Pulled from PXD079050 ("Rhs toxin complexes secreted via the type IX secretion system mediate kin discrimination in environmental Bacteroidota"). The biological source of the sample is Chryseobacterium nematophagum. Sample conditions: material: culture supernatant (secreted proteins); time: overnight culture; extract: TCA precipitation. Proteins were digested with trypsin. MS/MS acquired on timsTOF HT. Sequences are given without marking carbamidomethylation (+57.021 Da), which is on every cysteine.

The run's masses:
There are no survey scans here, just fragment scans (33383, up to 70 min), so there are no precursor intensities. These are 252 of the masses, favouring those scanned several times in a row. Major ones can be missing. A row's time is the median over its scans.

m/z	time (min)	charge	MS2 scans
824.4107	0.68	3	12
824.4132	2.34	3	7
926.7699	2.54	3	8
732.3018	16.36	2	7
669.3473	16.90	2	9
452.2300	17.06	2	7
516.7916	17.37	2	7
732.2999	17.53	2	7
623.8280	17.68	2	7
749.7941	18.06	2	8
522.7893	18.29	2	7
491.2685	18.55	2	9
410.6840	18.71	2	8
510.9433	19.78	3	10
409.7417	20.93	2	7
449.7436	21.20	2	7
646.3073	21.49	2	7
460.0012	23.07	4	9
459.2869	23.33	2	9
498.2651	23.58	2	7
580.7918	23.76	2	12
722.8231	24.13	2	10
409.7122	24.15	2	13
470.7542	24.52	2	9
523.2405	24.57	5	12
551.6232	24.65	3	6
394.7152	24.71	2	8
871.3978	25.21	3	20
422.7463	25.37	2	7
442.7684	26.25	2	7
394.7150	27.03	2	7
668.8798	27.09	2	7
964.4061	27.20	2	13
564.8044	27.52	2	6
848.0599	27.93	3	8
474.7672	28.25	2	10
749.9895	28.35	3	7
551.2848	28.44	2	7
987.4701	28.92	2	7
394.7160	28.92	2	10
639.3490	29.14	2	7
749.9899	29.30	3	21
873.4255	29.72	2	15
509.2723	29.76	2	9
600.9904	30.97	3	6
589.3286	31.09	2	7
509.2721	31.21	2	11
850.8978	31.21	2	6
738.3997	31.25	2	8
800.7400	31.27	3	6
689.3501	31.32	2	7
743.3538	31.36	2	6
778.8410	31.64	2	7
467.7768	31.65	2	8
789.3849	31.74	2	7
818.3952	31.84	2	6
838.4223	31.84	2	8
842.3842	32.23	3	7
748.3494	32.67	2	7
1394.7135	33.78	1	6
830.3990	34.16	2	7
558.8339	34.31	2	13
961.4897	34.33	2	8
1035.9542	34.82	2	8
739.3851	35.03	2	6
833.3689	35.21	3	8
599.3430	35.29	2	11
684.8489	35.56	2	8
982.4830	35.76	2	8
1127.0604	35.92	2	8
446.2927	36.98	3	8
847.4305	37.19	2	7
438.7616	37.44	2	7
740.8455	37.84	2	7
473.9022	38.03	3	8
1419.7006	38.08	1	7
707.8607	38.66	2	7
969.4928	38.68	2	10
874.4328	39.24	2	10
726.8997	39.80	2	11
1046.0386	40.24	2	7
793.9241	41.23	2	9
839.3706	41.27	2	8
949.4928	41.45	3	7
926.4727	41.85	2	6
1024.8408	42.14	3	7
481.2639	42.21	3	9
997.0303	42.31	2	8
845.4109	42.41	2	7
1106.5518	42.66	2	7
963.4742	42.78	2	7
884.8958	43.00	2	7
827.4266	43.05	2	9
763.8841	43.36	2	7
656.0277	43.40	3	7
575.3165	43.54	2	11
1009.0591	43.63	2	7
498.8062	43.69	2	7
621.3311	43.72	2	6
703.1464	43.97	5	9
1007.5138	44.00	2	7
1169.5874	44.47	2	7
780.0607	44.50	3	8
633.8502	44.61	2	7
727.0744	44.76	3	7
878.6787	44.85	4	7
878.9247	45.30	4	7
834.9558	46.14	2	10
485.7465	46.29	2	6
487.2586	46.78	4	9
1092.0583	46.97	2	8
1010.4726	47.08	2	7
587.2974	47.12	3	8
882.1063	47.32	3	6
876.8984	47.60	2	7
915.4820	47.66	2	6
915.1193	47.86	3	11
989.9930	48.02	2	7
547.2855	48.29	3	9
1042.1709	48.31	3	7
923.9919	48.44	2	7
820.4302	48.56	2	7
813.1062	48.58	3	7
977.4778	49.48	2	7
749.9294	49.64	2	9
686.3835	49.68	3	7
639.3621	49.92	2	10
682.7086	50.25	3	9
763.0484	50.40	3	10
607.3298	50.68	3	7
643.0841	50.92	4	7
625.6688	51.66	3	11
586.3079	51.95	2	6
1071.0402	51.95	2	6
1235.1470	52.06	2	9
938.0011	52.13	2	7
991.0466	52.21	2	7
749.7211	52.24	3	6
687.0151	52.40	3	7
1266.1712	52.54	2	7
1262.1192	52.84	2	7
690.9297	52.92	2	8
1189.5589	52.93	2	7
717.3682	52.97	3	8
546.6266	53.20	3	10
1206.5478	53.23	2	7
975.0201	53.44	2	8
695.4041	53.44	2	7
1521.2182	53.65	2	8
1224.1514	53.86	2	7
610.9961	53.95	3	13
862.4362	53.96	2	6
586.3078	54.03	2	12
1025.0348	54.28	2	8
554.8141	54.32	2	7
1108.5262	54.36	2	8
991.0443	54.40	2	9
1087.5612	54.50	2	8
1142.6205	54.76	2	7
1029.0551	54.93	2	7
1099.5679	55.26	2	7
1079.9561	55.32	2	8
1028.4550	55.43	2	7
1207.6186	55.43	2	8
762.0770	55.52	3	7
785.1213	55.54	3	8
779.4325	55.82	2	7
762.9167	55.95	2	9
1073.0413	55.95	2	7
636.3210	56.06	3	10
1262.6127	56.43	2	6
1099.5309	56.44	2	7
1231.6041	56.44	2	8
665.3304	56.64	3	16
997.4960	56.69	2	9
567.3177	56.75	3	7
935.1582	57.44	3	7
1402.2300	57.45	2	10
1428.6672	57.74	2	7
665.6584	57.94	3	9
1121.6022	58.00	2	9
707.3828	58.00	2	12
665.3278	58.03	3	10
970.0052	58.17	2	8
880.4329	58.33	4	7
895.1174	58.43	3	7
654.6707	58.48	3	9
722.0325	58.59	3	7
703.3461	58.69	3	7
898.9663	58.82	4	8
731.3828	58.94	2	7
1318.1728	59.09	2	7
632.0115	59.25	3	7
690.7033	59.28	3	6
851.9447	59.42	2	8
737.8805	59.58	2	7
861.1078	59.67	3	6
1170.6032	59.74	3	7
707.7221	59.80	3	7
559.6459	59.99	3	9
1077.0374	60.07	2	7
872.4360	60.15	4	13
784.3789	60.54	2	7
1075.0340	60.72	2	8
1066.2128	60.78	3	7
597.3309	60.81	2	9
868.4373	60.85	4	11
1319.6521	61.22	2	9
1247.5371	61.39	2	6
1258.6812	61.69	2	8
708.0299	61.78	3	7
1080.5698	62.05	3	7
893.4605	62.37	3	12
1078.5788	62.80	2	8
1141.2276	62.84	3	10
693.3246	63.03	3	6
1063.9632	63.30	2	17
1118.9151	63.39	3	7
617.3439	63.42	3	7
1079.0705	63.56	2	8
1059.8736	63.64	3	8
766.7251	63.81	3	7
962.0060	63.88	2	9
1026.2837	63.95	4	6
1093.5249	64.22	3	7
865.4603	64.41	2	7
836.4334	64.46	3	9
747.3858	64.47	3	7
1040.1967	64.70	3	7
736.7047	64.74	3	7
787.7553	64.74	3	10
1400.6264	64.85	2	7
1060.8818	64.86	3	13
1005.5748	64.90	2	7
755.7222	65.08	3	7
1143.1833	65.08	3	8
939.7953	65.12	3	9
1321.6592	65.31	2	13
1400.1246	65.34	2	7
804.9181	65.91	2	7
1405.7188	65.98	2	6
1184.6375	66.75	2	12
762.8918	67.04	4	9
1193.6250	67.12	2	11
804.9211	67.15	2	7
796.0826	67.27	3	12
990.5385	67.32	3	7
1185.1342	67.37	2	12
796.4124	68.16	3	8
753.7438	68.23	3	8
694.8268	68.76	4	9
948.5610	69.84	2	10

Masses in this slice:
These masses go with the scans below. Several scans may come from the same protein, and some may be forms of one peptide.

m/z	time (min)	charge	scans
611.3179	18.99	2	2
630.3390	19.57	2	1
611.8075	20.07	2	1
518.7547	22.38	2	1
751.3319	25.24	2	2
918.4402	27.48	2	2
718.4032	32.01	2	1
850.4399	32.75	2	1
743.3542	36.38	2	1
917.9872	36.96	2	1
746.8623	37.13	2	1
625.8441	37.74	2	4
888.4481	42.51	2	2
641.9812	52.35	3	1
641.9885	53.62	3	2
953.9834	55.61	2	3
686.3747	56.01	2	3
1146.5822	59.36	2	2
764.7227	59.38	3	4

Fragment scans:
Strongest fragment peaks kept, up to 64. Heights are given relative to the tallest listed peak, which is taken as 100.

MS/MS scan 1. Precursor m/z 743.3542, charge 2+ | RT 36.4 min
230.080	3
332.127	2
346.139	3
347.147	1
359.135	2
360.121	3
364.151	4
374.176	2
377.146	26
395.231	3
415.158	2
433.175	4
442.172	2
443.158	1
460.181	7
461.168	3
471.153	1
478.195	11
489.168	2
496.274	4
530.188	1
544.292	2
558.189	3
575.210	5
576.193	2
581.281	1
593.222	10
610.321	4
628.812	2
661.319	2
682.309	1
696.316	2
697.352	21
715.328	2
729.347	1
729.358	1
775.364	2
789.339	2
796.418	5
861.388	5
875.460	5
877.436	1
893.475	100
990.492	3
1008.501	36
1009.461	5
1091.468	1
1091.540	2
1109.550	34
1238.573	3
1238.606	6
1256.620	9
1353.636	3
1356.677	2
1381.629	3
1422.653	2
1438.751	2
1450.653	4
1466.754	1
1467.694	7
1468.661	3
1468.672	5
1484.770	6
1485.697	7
Putative peptide: NDFTDPVSNTTFK (0.99)
What each peak is: 395.231 = y3; 496.274 = y4; 610.321 = y5; 697.352 = y6; 796.418 = y7; 893.475 = y8; 1008.501 = y9; 1109.550 = y10; 1256.620 = y11; 628.812 = y11++; 230.080 = b2; 377.146 = b3; 478.195 = b4; 593.222 = b5; 789.339 = b7; 1091.468 = b10; 875.460 = y8-H2O; 990.492 = y9-H2O; 1091.540 = y10-H2O; 1238.606 = y11-H2O; 1353.636 = y12-H2O; 359.135 = b3-H2O; 360.121 = b3-NH3; 460.181 = b4-H2O; 461.168 = b4-NH3; 575.210 = b5-H2O; 576.193 = b5-NH3; 1485.697 = precursor; 346.139 = internal DFT-H2O; 364.151 = internal DFT

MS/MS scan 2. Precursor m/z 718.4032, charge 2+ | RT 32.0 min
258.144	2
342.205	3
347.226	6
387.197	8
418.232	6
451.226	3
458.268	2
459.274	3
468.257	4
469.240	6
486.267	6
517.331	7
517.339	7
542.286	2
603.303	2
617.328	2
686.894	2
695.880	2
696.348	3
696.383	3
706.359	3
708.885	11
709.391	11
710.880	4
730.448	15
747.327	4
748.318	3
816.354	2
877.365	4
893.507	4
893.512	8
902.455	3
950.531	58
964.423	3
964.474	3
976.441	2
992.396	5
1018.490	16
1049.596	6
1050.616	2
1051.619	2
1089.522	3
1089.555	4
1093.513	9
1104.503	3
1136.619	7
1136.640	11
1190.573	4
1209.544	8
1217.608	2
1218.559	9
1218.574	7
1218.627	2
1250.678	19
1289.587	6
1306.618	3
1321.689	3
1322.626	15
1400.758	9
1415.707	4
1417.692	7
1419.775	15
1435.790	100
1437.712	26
Putative peptide: GKNSVGYNVGLSLK (0.99)
What each peak is: 347.226 = y3; 517.331 = y5; 730.448 = y7; 893.507 = y8; 950.531 = y9; 1049.596 = y10; 1136.640 = y11; 1250.678 = y12; 387.197 = b4; 486.267 = b5; 706.359 = b7; 1089.555 = b11; 617.328 = y12-NH3++; 468.257 = b5-H2O; 469.240 = b5-NH3; 451.226 = b9-H2O++; 458.268 = a5; 709.391 = precursor-H2O++; 1435.790 = precursor; 258.144 = internal GLS

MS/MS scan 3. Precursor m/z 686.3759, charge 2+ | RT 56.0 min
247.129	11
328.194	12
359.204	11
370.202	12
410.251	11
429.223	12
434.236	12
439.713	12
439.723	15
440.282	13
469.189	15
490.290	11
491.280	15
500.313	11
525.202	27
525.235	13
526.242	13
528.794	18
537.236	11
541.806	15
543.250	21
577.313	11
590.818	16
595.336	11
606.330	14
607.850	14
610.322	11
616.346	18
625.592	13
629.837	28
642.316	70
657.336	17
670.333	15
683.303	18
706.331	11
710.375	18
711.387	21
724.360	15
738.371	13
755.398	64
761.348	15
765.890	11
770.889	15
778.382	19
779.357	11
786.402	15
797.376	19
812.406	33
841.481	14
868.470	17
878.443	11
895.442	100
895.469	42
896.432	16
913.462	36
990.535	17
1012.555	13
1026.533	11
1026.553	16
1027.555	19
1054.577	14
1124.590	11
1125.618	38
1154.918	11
Putative peptide: IVEGENIGTLVDL (0.99)
What each peak is: 247.129 = y2; 642.316 = b6; 755.398 = b7; 812.406 = b8; 913.462 = b9; 1026.553 = b10; 1125.618 = b11; 738.371 = b7-NH3; 895.442 = b9-H2O; 896.432 = b9-NH3; 1027.555 = b10 M+1

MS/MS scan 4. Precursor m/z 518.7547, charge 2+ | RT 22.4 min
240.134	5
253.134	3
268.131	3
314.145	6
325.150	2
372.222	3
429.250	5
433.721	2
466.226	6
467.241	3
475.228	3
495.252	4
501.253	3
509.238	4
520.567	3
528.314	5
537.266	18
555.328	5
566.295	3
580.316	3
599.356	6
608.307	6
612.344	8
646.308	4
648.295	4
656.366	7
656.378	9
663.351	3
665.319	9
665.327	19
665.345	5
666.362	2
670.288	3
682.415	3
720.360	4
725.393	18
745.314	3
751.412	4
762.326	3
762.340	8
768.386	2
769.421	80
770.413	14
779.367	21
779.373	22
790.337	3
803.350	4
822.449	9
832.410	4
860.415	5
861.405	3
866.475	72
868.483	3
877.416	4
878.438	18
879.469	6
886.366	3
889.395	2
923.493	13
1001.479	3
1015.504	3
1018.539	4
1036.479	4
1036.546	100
Putative peptide: GTVNQAFDGK (0.99)
What each peak is: 466.226 = y4; 537.266 = y5; 665.327 = y6; 779.367 = y7; 878.438 = y8; 648.295 = y6-NH3; 762.340 = y7-NH3; 860.415 = y8-H2O; 861.405 = y8-NH3; 240.134 = b3-H2O

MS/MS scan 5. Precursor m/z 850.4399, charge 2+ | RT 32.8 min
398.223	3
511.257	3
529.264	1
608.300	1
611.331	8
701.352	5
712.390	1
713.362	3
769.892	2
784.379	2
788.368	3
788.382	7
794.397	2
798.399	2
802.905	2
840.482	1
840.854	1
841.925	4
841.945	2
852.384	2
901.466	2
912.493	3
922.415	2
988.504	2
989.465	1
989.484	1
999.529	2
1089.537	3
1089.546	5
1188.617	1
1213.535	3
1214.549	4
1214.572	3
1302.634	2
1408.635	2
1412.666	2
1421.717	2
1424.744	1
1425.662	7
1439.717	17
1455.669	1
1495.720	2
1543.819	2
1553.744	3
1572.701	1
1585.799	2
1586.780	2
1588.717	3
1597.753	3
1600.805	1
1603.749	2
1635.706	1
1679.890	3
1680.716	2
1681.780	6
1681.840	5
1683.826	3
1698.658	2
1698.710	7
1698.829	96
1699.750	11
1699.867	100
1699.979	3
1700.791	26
Putative peptide: LFHNVTSISPNDVEK (0.99)
What each peak is: 701.352 = y6; 788.382 = y7; 901.466 = y8; 988.504 = y9; 1089.546 = y10; 1188.617 = y11; 1302.634 = y12; 1439.717 = y13; 1586.780 = y14; 398.223 = b3; 611.331 = b5; 712.390 = b6; 912.493 = b8; 999.529 = b9; 1424.744 = b13; 1553.744 = b14; 1421.717 = y13-H2O; 841.925 = precursor-NH3++; 1699.867 = precursor

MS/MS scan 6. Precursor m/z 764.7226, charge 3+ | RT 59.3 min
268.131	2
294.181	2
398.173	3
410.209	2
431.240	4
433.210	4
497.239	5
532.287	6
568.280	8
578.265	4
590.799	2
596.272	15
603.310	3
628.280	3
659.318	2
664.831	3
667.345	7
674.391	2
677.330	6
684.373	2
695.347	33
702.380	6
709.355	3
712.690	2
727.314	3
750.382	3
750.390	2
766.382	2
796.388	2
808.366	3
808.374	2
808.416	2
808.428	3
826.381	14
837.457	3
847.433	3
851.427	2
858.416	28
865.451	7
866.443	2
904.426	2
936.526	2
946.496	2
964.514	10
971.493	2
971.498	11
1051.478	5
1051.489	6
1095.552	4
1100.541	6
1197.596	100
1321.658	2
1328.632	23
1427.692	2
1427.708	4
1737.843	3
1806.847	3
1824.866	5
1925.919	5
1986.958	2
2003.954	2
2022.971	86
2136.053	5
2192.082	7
Putative peptide: VGLPTSFYVMPELYYTHFK (0.99)
What each peak is: 294.181 = y2; 431.240 = y3; 532.287 = y4; 695.347 = y5; 858.416 = y6; 971.498 = y7; 1100.541 = y8; 1197.596 = y9; 1328.632 = y10; 1427.708 = y11; 1737.843 = y13; 1824.866 = y14; 1925.919 = y15; 2022.971 = y16; 2136.053 = y17; 712.690 = y17+++; 702.380 = b7; 865.451 = b8; 964.514 = b9; 1095.552 = b10; 1321.658 = b12; 1806.847 = y14-H2O; 904.426 = y14-NH3++; 684.373 = b7-H2O; 847.433 = b8-H2O; 946.496 = b9-H2O; 674.391 = a7; 398.173 = internal SFY; 410.209 = internal FYV; 433.210 = internal PTSF; 497.239 = internal SFYV; 596.272 = internal PTSFY

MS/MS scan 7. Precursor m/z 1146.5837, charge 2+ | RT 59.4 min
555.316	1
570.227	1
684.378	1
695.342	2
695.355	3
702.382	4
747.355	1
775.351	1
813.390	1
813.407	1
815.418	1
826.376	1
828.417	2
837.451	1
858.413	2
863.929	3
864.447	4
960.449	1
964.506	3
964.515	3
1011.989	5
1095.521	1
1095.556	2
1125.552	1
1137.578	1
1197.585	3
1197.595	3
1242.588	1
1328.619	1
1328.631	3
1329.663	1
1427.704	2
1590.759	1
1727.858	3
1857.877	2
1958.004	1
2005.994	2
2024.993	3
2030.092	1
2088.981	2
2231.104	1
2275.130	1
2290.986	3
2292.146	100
Same neutral mass as scan 6, at another charge and at about the same time. The peaks in common include scan 6's b7, b9, b10, y5, y6, y9, y10 and y11.
Putative peptide: VGLPTSFYVMPELYYTHFK (0.90)
What each peak is: 695.355 = y5; 858.413 = y6; 1197.595 = y9; 1328.631 = y10; 1427.704 = y11; 1590.759 = y12; 1011.989 = y16++; 555.316 = b6; 702.382 = b7; 964.515 = b9; 1095.556 = b10; 684.378 = b7-H2O; 1137.578 = precursor-H2O++; 2292.146 = precursor

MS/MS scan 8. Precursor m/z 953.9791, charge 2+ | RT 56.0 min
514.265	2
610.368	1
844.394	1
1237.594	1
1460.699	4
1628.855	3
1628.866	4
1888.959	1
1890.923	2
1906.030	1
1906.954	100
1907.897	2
Putative peptide: YDNRPSLFMLGVGYKF (0.60)
What each peak is: 514.265 = y4; 1628.866 = y14; 1237.594 = b10; 1906.954 = precursor

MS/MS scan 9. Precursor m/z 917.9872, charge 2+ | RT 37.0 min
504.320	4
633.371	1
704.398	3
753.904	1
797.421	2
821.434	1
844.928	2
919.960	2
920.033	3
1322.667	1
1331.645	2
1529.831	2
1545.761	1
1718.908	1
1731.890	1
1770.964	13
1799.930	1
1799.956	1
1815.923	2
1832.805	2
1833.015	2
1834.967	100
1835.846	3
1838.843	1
Putative peptide: LQSAIEM[Oxidation]DKVAEPFIK (0.90)
What each peak is: 504.320 = y4; 633.371 = y5; 704.398 = y6; 1322.667 = y11; 753.904 = y13++; 797.421 = y14++; 1331.645 = b12; 844.928 = b15++; 1529.831 = y14-CH4SO; 1834.967 = precursor

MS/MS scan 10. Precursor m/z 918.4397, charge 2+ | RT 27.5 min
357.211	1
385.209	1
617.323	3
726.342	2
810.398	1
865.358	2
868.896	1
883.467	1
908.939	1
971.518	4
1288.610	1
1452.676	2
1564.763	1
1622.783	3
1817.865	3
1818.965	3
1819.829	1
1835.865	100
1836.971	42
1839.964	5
Putative peptide: VDGIYDSDPEKNADAVK (0.90)
What each peak is: 617.323 = y6; 971.518 = y9; 1288.610 = y12; 726.342 = y13++; 1564.763 = y14; 868.896 = y16++; 385.209 = b4; 865.358 = b8; 357.211 = a4; 1835.865 = precursor

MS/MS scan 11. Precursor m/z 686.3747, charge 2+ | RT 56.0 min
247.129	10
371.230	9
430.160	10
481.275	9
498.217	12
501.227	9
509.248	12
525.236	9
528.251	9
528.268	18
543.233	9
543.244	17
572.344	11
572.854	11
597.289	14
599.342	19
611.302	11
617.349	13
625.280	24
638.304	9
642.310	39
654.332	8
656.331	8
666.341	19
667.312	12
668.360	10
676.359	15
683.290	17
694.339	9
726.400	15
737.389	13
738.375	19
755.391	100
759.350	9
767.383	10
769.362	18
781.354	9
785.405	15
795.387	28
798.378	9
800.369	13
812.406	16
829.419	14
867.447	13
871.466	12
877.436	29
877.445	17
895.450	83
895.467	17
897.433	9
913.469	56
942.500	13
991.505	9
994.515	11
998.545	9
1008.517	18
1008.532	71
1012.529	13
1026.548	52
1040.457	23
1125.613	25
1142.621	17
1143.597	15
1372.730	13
The same precursor as scan 3 and at about the same time. Recurring here: that scan's b6, b7, b8, b9, b10, b11 and y2.
Putative peptide: IVEGENIGTLVDL (0.99)
What each peak is: 247.129 = y2; 617.349 = y6; 528.268 = b5; 642.310 = b6; 755.391 = b7; 812.406 = b8; 913.469 = b9; 1026.548 = b10; 1125.613 = b11; 599.342 = y6-H2O; 1012.529 = y10-H2O; 625.280 = b6-NH3; 737.389 = b7-H2O; 738.375 = b7-NH3; 795.387 = b8-NH3; 895.450 = b9-H2O; 1008.532 = b10-H2O; 998.545 = a10; 371.230 = internal GTLV; 430.160 = internal EGEN

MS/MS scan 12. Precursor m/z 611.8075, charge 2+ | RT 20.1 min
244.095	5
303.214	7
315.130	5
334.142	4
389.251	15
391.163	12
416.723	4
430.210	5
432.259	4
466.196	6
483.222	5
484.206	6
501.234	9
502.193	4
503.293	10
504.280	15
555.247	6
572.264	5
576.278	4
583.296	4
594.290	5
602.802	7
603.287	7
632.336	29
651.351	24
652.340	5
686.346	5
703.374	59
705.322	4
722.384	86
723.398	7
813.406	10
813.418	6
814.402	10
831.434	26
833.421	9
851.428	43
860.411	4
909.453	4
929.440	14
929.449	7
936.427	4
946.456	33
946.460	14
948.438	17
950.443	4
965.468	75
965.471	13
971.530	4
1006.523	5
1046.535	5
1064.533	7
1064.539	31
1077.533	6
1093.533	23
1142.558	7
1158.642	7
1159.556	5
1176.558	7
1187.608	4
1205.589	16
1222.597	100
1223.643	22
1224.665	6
Compared with scan 4, the neutral mass is about 186.11 Da heavier. Moved by the same mass: scan 4's y6 to 851.428 (y8 here), y7 to 965.468 (y9 here), y8 to 1064.539 (y10 here).
Putative peptide: GTVNQ[Deamidated]AFDGKGK (0.99)
What each peak is: 389.251 = y4; 504.280 = y5; 651.351 = y6; 722.384 = y7; 851.428 = y8; 965.468 = y9; 1064.539 = y10; 583.296 = y11++; 501.234 = b5; 572.264 = b6; 833.421 = y8-H2O; 948.438 = y9-NH3; 1046.535 = y10-H2O; 483.222 = b5-H2O; 484.206 = b5-NH3; 555.247 = b6-NH3; 602.802 = precursor-H2O++; 603.287 = precursor-NH3++; 244.095 = internal NQ[Deamidated]; 315.130 = internal NQ[Deamidated]A; 334.142 = internal AFD; 391.163 = internal AFDG

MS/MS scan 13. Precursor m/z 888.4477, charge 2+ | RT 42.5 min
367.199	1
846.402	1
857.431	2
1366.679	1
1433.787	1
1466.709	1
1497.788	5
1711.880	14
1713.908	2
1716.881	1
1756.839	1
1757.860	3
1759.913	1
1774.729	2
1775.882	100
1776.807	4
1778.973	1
Putative peptide: YDNRPSLFM[Oxidation]LGVGYK (0.90)
What each peak is: 367.199 = y3; 1497.788 = y13; 846.402 = b7; 1466.709 = b13; 1433.787 = y13-CH4SO; 1775.882 = precursor

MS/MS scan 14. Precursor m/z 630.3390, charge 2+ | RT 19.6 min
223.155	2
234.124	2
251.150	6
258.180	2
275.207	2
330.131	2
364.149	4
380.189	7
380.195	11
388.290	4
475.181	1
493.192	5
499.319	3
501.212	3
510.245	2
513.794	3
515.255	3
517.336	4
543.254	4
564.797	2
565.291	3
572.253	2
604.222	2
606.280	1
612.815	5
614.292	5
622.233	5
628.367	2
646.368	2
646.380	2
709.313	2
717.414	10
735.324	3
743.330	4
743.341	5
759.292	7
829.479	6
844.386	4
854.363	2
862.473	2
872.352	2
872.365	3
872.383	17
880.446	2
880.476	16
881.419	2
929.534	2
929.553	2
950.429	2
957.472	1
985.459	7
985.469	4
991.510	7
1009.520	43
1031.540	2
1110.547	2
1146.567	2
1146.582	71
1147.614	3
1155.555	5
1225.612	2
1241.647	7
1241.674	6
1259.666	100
Putative peptide: LHEYAEEIKK (0.99)
What each peak is: 275.207 = y2; 388.290 = y3; 517.336 = y4; 646.380 = y5; 717.414 = y6; 880.476 = y7; 1009.520 = y8; 1146.582 = y9; 251.150 = b2; 380.195 = b3; 543.254 = b4; 614.292 = b5; 743.341 = b6; 872.383 = b7; 985.459 = b8; 258.180 = y2-NH3; 499.319 = y4-H2O; 628.367 = y5-H2O; 862.473 = y7-H2O; 991.510 = y8-H2O; 564.797 = y9-H2O++; 565.291 = y9-NH3++; 854.363 = b7-H2O; 223.155 = a2; 844.386 = a7; 957.472 = a8; 1259.666 = precursor; 330.131 = internal AEE; 364.149 = internal EYA; 493.192 = internal EYAE; 501.212 = internal HEYA

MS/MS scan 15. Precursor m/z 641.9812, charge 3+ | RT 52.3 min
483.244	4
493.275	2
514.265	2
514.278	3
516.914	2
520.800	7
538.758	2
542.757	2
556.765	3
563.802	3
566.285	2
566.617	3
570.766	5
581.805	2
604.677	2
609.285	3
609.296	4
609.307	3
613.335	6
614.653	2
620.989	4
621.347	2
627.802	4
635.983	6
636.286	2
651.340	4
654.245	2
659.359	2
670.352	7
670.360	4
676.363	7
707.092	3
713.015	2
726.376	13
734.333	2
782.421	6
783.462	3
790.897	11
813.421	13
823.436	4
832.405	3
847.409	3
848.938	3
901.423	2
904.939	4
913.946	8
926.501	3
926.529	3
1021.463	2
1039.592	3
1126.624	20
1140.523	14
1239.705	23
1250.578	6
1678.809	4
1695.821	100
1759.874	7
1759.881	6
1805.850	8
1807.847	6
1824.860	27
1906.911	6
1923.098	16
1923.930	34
Putative peptide: YDN[Deamidated]RPSLFM[Oxidation]LGVGYKF (0.30)
What each peak is: 514.265 = y4; 613.335 = y5; 670.352 = y6; 823.436 = y14++; 847.409 = b7; 627.802 = b10++; 635.983 = precursor-H2O+++

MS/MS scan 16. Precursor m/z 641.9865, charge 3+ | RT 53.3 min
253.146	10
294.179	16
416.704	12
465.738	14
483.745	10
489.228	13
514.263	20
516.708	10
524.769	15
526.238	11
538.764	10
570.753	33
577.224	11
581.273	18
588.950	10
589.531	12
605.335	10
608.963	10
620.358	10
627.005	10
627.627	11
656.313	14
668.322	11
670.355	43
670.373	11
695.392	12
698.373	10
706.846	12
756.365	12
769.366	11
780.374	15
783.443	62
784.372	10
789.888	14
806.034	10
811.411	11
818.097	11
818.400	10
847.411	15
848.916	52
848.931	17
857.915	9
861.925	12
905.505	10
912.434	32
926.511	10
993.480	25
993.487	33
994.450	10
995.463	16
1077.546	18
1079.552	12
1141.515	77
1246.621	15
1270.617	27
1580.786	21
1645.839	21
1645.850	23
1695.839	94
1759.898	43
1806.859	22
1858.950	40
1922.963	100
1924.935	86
Putative peptide: YDN[Deamidated]RPSLFM[Oxidation]LGVGYKF (0.50) / YDNRPSLFM[Oxidation]LGVGYKF at M+1 (0.45)
What each peak is (best match): 294.179 = y2; 514.263 = y4; 670.355 = y6; 783.443 = y7; 465.738 = y8++; 1077.546 = y9; 1645.839 = y14; 847.411 = b7; 994.450 = b8; 1141.515 = b9; 656.313 = b11++; 489.228 = b8-NH3++

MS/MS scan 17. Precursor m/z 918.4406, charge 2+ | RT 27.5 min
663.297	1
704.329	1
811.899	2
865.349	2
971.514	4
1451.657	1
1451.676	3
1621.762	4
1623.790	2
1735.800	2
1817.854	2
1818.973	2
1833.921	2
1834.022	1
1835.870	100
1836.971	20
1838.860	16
Putative peptide: VDGIYDSDPEKNADAVK (0.90)
What each peak is: 971.514 = y9; 1451.657 = y13; 1621.762 = y15; 663.297 = b6; 865.349 = b8

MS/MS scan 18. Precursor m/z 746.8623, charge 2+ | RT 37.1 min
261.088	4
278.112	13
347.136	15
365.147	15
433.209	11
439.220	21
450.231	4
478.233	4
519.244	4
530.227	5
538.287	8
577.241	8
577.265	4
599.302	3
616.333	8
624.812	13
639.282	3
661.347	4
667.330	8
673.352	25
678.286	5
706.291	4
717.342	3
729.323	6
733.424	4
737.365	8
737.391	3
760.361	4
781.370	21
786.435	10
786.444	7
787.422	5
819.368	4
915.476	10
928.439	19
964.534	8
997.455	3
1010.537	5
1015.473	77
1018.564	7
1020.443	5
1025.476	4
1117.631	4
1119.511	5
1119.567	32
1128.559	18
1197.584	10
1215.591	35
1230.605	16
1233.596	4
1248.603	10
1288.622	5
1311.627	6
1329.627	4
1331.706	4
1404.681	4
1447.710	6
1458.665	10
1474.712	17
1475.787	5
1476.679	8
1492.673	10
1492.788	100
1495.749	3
Putative peptide: YNSLSFNEVYEK (0.90)
What each peak is: 439.220 = y3; 538.287 = y4; 667.330 = y5; 781.370 = y6; 928.439 = y7; 1015.473 = y8; 1128.559 = y9; 1215.591 = y10; 1329.627 = y11; 278.112 = b2; 365.147 = b3; 478.233 = b4; 997.455 = y8-H2O; 1197.584 = y10-H2O; 599.302 = y10-H2O++; 1311.627 = y11-H2O; 261.088 = b2-NH3; 347.136 = b3-H2O; 450.231 = a4
Probably mixed in: GWEGFEIGPKEDK (2+, m/z 746.36): 577.241 = b5; 616.333 = y5; 673.352 = y6; 786.435 = y7; 819.368 = b7; 915.476 = y8; 1119.567 = y10; 1248.603 = y11

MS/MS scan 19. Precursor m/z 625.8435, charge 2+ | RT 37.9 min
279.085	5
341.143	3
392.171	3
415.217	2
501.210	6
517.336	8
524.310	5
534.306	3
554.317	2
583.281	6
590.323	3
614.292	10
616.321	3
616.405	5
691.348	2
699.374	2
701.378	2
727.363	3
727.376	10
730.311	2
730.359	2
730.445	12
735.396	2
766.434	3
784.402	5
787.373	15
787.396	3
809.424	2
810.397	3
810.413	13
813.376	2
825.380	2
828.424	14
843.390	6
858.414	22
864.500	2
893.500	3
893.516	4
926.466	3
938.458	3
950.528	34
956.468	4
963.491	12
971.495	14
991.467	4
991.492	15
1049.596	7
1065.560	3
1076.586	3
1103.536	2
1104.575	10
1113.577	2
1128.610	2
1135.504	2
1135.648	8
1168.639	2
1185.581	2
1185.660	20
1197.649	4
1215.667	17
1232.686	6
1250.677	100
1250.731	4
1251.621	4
Against scan 2, this peptide measures about 185.12 Da lighter. Recurring here: that scan's y5, y7, y8, y9 and y10.
Putative peptide: NSVGYNVGLSLK (0.99)
What each peak is: 517.336 = y5; 616.405 = y6; 730.445 = y7; 893.516 = y8; 950.528 = y9; 1049.596 = y10; 991.492 = b10; 1104.575 = b11; 341.143 = b4-NH3; 963.491 = a10; 1250.677 = precursor
Probably mixed in: MM[Oxidation]IAGFSAYSR (2+, m/z 625.29): 279.085 = b2; 392.171 = b3; 583.281 = y5; 730.359 = y6; 787.373 = y7; 858.414 = y8; 971.495 = y9

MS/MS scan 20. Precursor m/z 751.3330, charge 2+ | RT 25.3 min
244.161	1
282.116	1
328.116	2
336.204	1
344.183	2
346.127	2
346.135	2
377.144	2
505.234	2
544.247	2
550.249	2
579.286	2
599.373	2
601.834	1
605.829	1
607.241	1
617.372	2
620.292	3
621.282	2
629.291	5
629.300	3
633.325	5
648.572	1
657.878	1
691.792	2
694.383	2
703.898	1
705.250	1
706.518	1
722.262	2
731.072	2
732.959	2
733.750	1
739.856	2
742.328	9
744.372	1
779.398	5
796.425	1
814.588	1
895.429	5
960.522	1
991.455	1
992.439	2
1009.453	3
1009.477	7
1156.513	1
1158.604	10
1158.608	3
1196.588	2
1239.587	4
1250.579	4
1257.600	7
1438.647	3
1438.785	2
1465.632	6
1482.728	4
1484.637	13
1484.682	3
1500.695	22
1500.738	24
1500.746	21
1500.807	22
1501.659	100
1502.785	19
Putative peptide: EDTFNDFKENSR (0.99)
What each peak is: 505.234 = y4; 633.325 = y5; 895.429 = y7; 1009.477 = y8; 1257.600 = y10; 629.300 = y10++; 346.127 = b3; 607.241 = b5; 722.262 = b6; 991.455 = y8-H2O; 992.439 = y8-NH3; 1239.587 = y10-H2O; 620.292 = y10-H2O++; 328.116 = b3-H2O; 705.250 = b6-NH3; 742.328 = precursor-H2O++; 1501.659 = precursor

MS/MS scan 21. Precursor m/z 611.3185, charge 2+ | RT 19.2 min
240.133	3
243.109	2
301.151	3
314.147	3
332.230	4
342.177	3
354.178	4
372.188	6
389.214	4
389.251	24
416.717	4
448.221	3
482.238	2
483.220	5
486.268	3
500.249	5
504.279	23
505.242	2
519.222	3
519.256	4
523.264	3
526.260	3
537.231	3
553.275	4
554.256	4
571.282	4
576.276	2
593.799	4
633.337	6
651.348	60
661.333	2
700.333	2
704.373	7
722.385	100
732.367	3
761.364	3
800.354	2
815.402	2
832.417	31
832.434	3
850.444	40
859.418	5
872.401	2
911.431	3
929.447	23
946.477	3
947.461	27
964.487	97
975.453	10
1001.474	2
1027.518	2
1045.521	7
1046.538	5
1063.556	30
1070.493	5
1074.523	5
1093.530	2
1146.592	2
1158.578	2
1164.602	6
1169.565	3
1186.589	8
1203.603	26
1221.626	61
Against scan 12, the neutral mass is about 0.98 Da lighter. Recurring here: that scan's y4, y5, y6 and y7. Moved by the same mass: scan 12's b5 to 500.249, b6 to 571.282, y8 to 850.444, y9 to 964.487, y10 to 1063.556.
Putative peptide: GTVNQAFDGKGK (0.99)
What each peak is: 332.230 = y3; 389.251 = y4; 504.279 = y5; 651.348 = y6; 722.385 = y7; 850.444 = y8; 964.487 = y9; 1063.556 = y10; 1164.602 = y11; 372.188 = b4; 500.249 = b5; 571.282 = b6; 486.268 = y5-H2O; 633.337 = y6-H2O; 704.373 = y7-H2O; 832.434 = y8-H2O; 416.717 = y8-H2O++; 946.477 = y9-H2O; 947.461 = y9-NH3; 1046.538 = y10-NH3; 1146.592 = y11-H2O; 240.133 = b3-H2O; 354.178 = b4-H2O; 482.238 = b5-H2O; 483.220 = b5-NH3; 553.275 = b6-H2O; 554.256 = b6-NH3; 1001.474 = b10-NH3; 1221.626 = precursor; 243.109 = internal NQ; 301.151 = internal DGK; 314.147 = internal NQA; 342.177 = internal VNQ; 448.221 = internal FDGK

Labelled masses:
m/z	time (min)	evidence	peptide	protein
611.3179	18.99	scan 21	GTVNQAFDGKGK	PorT family protein (A0A3M7LHW3)
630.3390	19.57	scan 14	LHEYAEEIKK	pyrH
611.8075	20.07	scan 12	GTVNQ[Deamidated]AFDGKGK	PorT family protein (A0A3M7LHW3)
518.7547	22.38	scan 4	GTVNQAFDGK	PorT family protein (A0A3M7LHW3)
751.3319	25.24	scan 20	EDTFNDFKENSR	PorT family protein (A0A3M7LHW3)
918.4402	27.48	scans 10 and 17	VDGIYDSDPEKNADAVK	pyrH
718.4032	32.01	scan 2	GKNSVGYNVGLSLK	PorT family protein (A0A3M7LHW3)
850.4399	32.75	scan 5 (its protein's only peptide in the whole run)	LFHNVTSISPNDVEK	TonB-dependent receptor (A0A3M7L9J1) (rests on one peptide)
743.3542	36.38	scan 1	NDFTDPVSNTTFK	PorT family protein (A0A3M7LHW3)
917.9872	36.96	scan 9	LQSAIEM[Oxidation]DKVAEPFIK	pyrH
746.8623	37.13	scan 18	YNSLSFNEVYEK	pyrH
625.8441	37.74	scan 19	NSVGYNVGLSLK	PorT family protein (A0A3M7LHW3)
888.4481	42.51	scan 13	YDNRPSLFM[Oxidation]LGVGYK	PorT family protein (A0A3M7LHW3)
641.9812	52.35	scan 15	YDN[Deamidated]RPSLFM[Oxidation]LGVGYKF (only a guess)	PorT family protein (A0A3M7LHW3), if the peptide is right
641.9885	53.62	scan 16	YDN[Deamidated]RPSLFM[Oxidation]LGVGYKF (uncertain)	PorT family protein (A0A3M7LHW3)
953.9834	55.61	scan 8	YDNRPSLFMLGVGYKF (uncertain)	PorT family protein (A0A3M7LHW3), if the peptide is right
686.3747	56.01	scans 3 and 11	IVEGENIGTLVDL	pyrH
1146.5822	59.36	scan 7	VGLPTSFYVMPELYYTHFK	PorT family protein (A0A3M7LHW3)
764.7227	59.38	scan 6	VGLPTSFYVMPELYYTHFK	PorT family protein (A0A3M7LHW3)

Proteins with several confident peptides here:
- Scans 1, 2, 4, 6, 7, 12, 13, 16, 19, 20 and 21: 9 peptides of PorT family protein (D1632_01150, A0A3M7LHW3). These scans cover residues 42-97, 133-144 and 190-205 of its 205 residues. Scans 8 and 15 may belong here too.
- Scans 3, 9, 10, 11, 14, 17 and 18: 5 peptides of Uridylate kinase (pyrH, A0A3M7TFI6). These scans cover residues 28-37, 98-113, 161-189 and 223-235 of its 235 residues.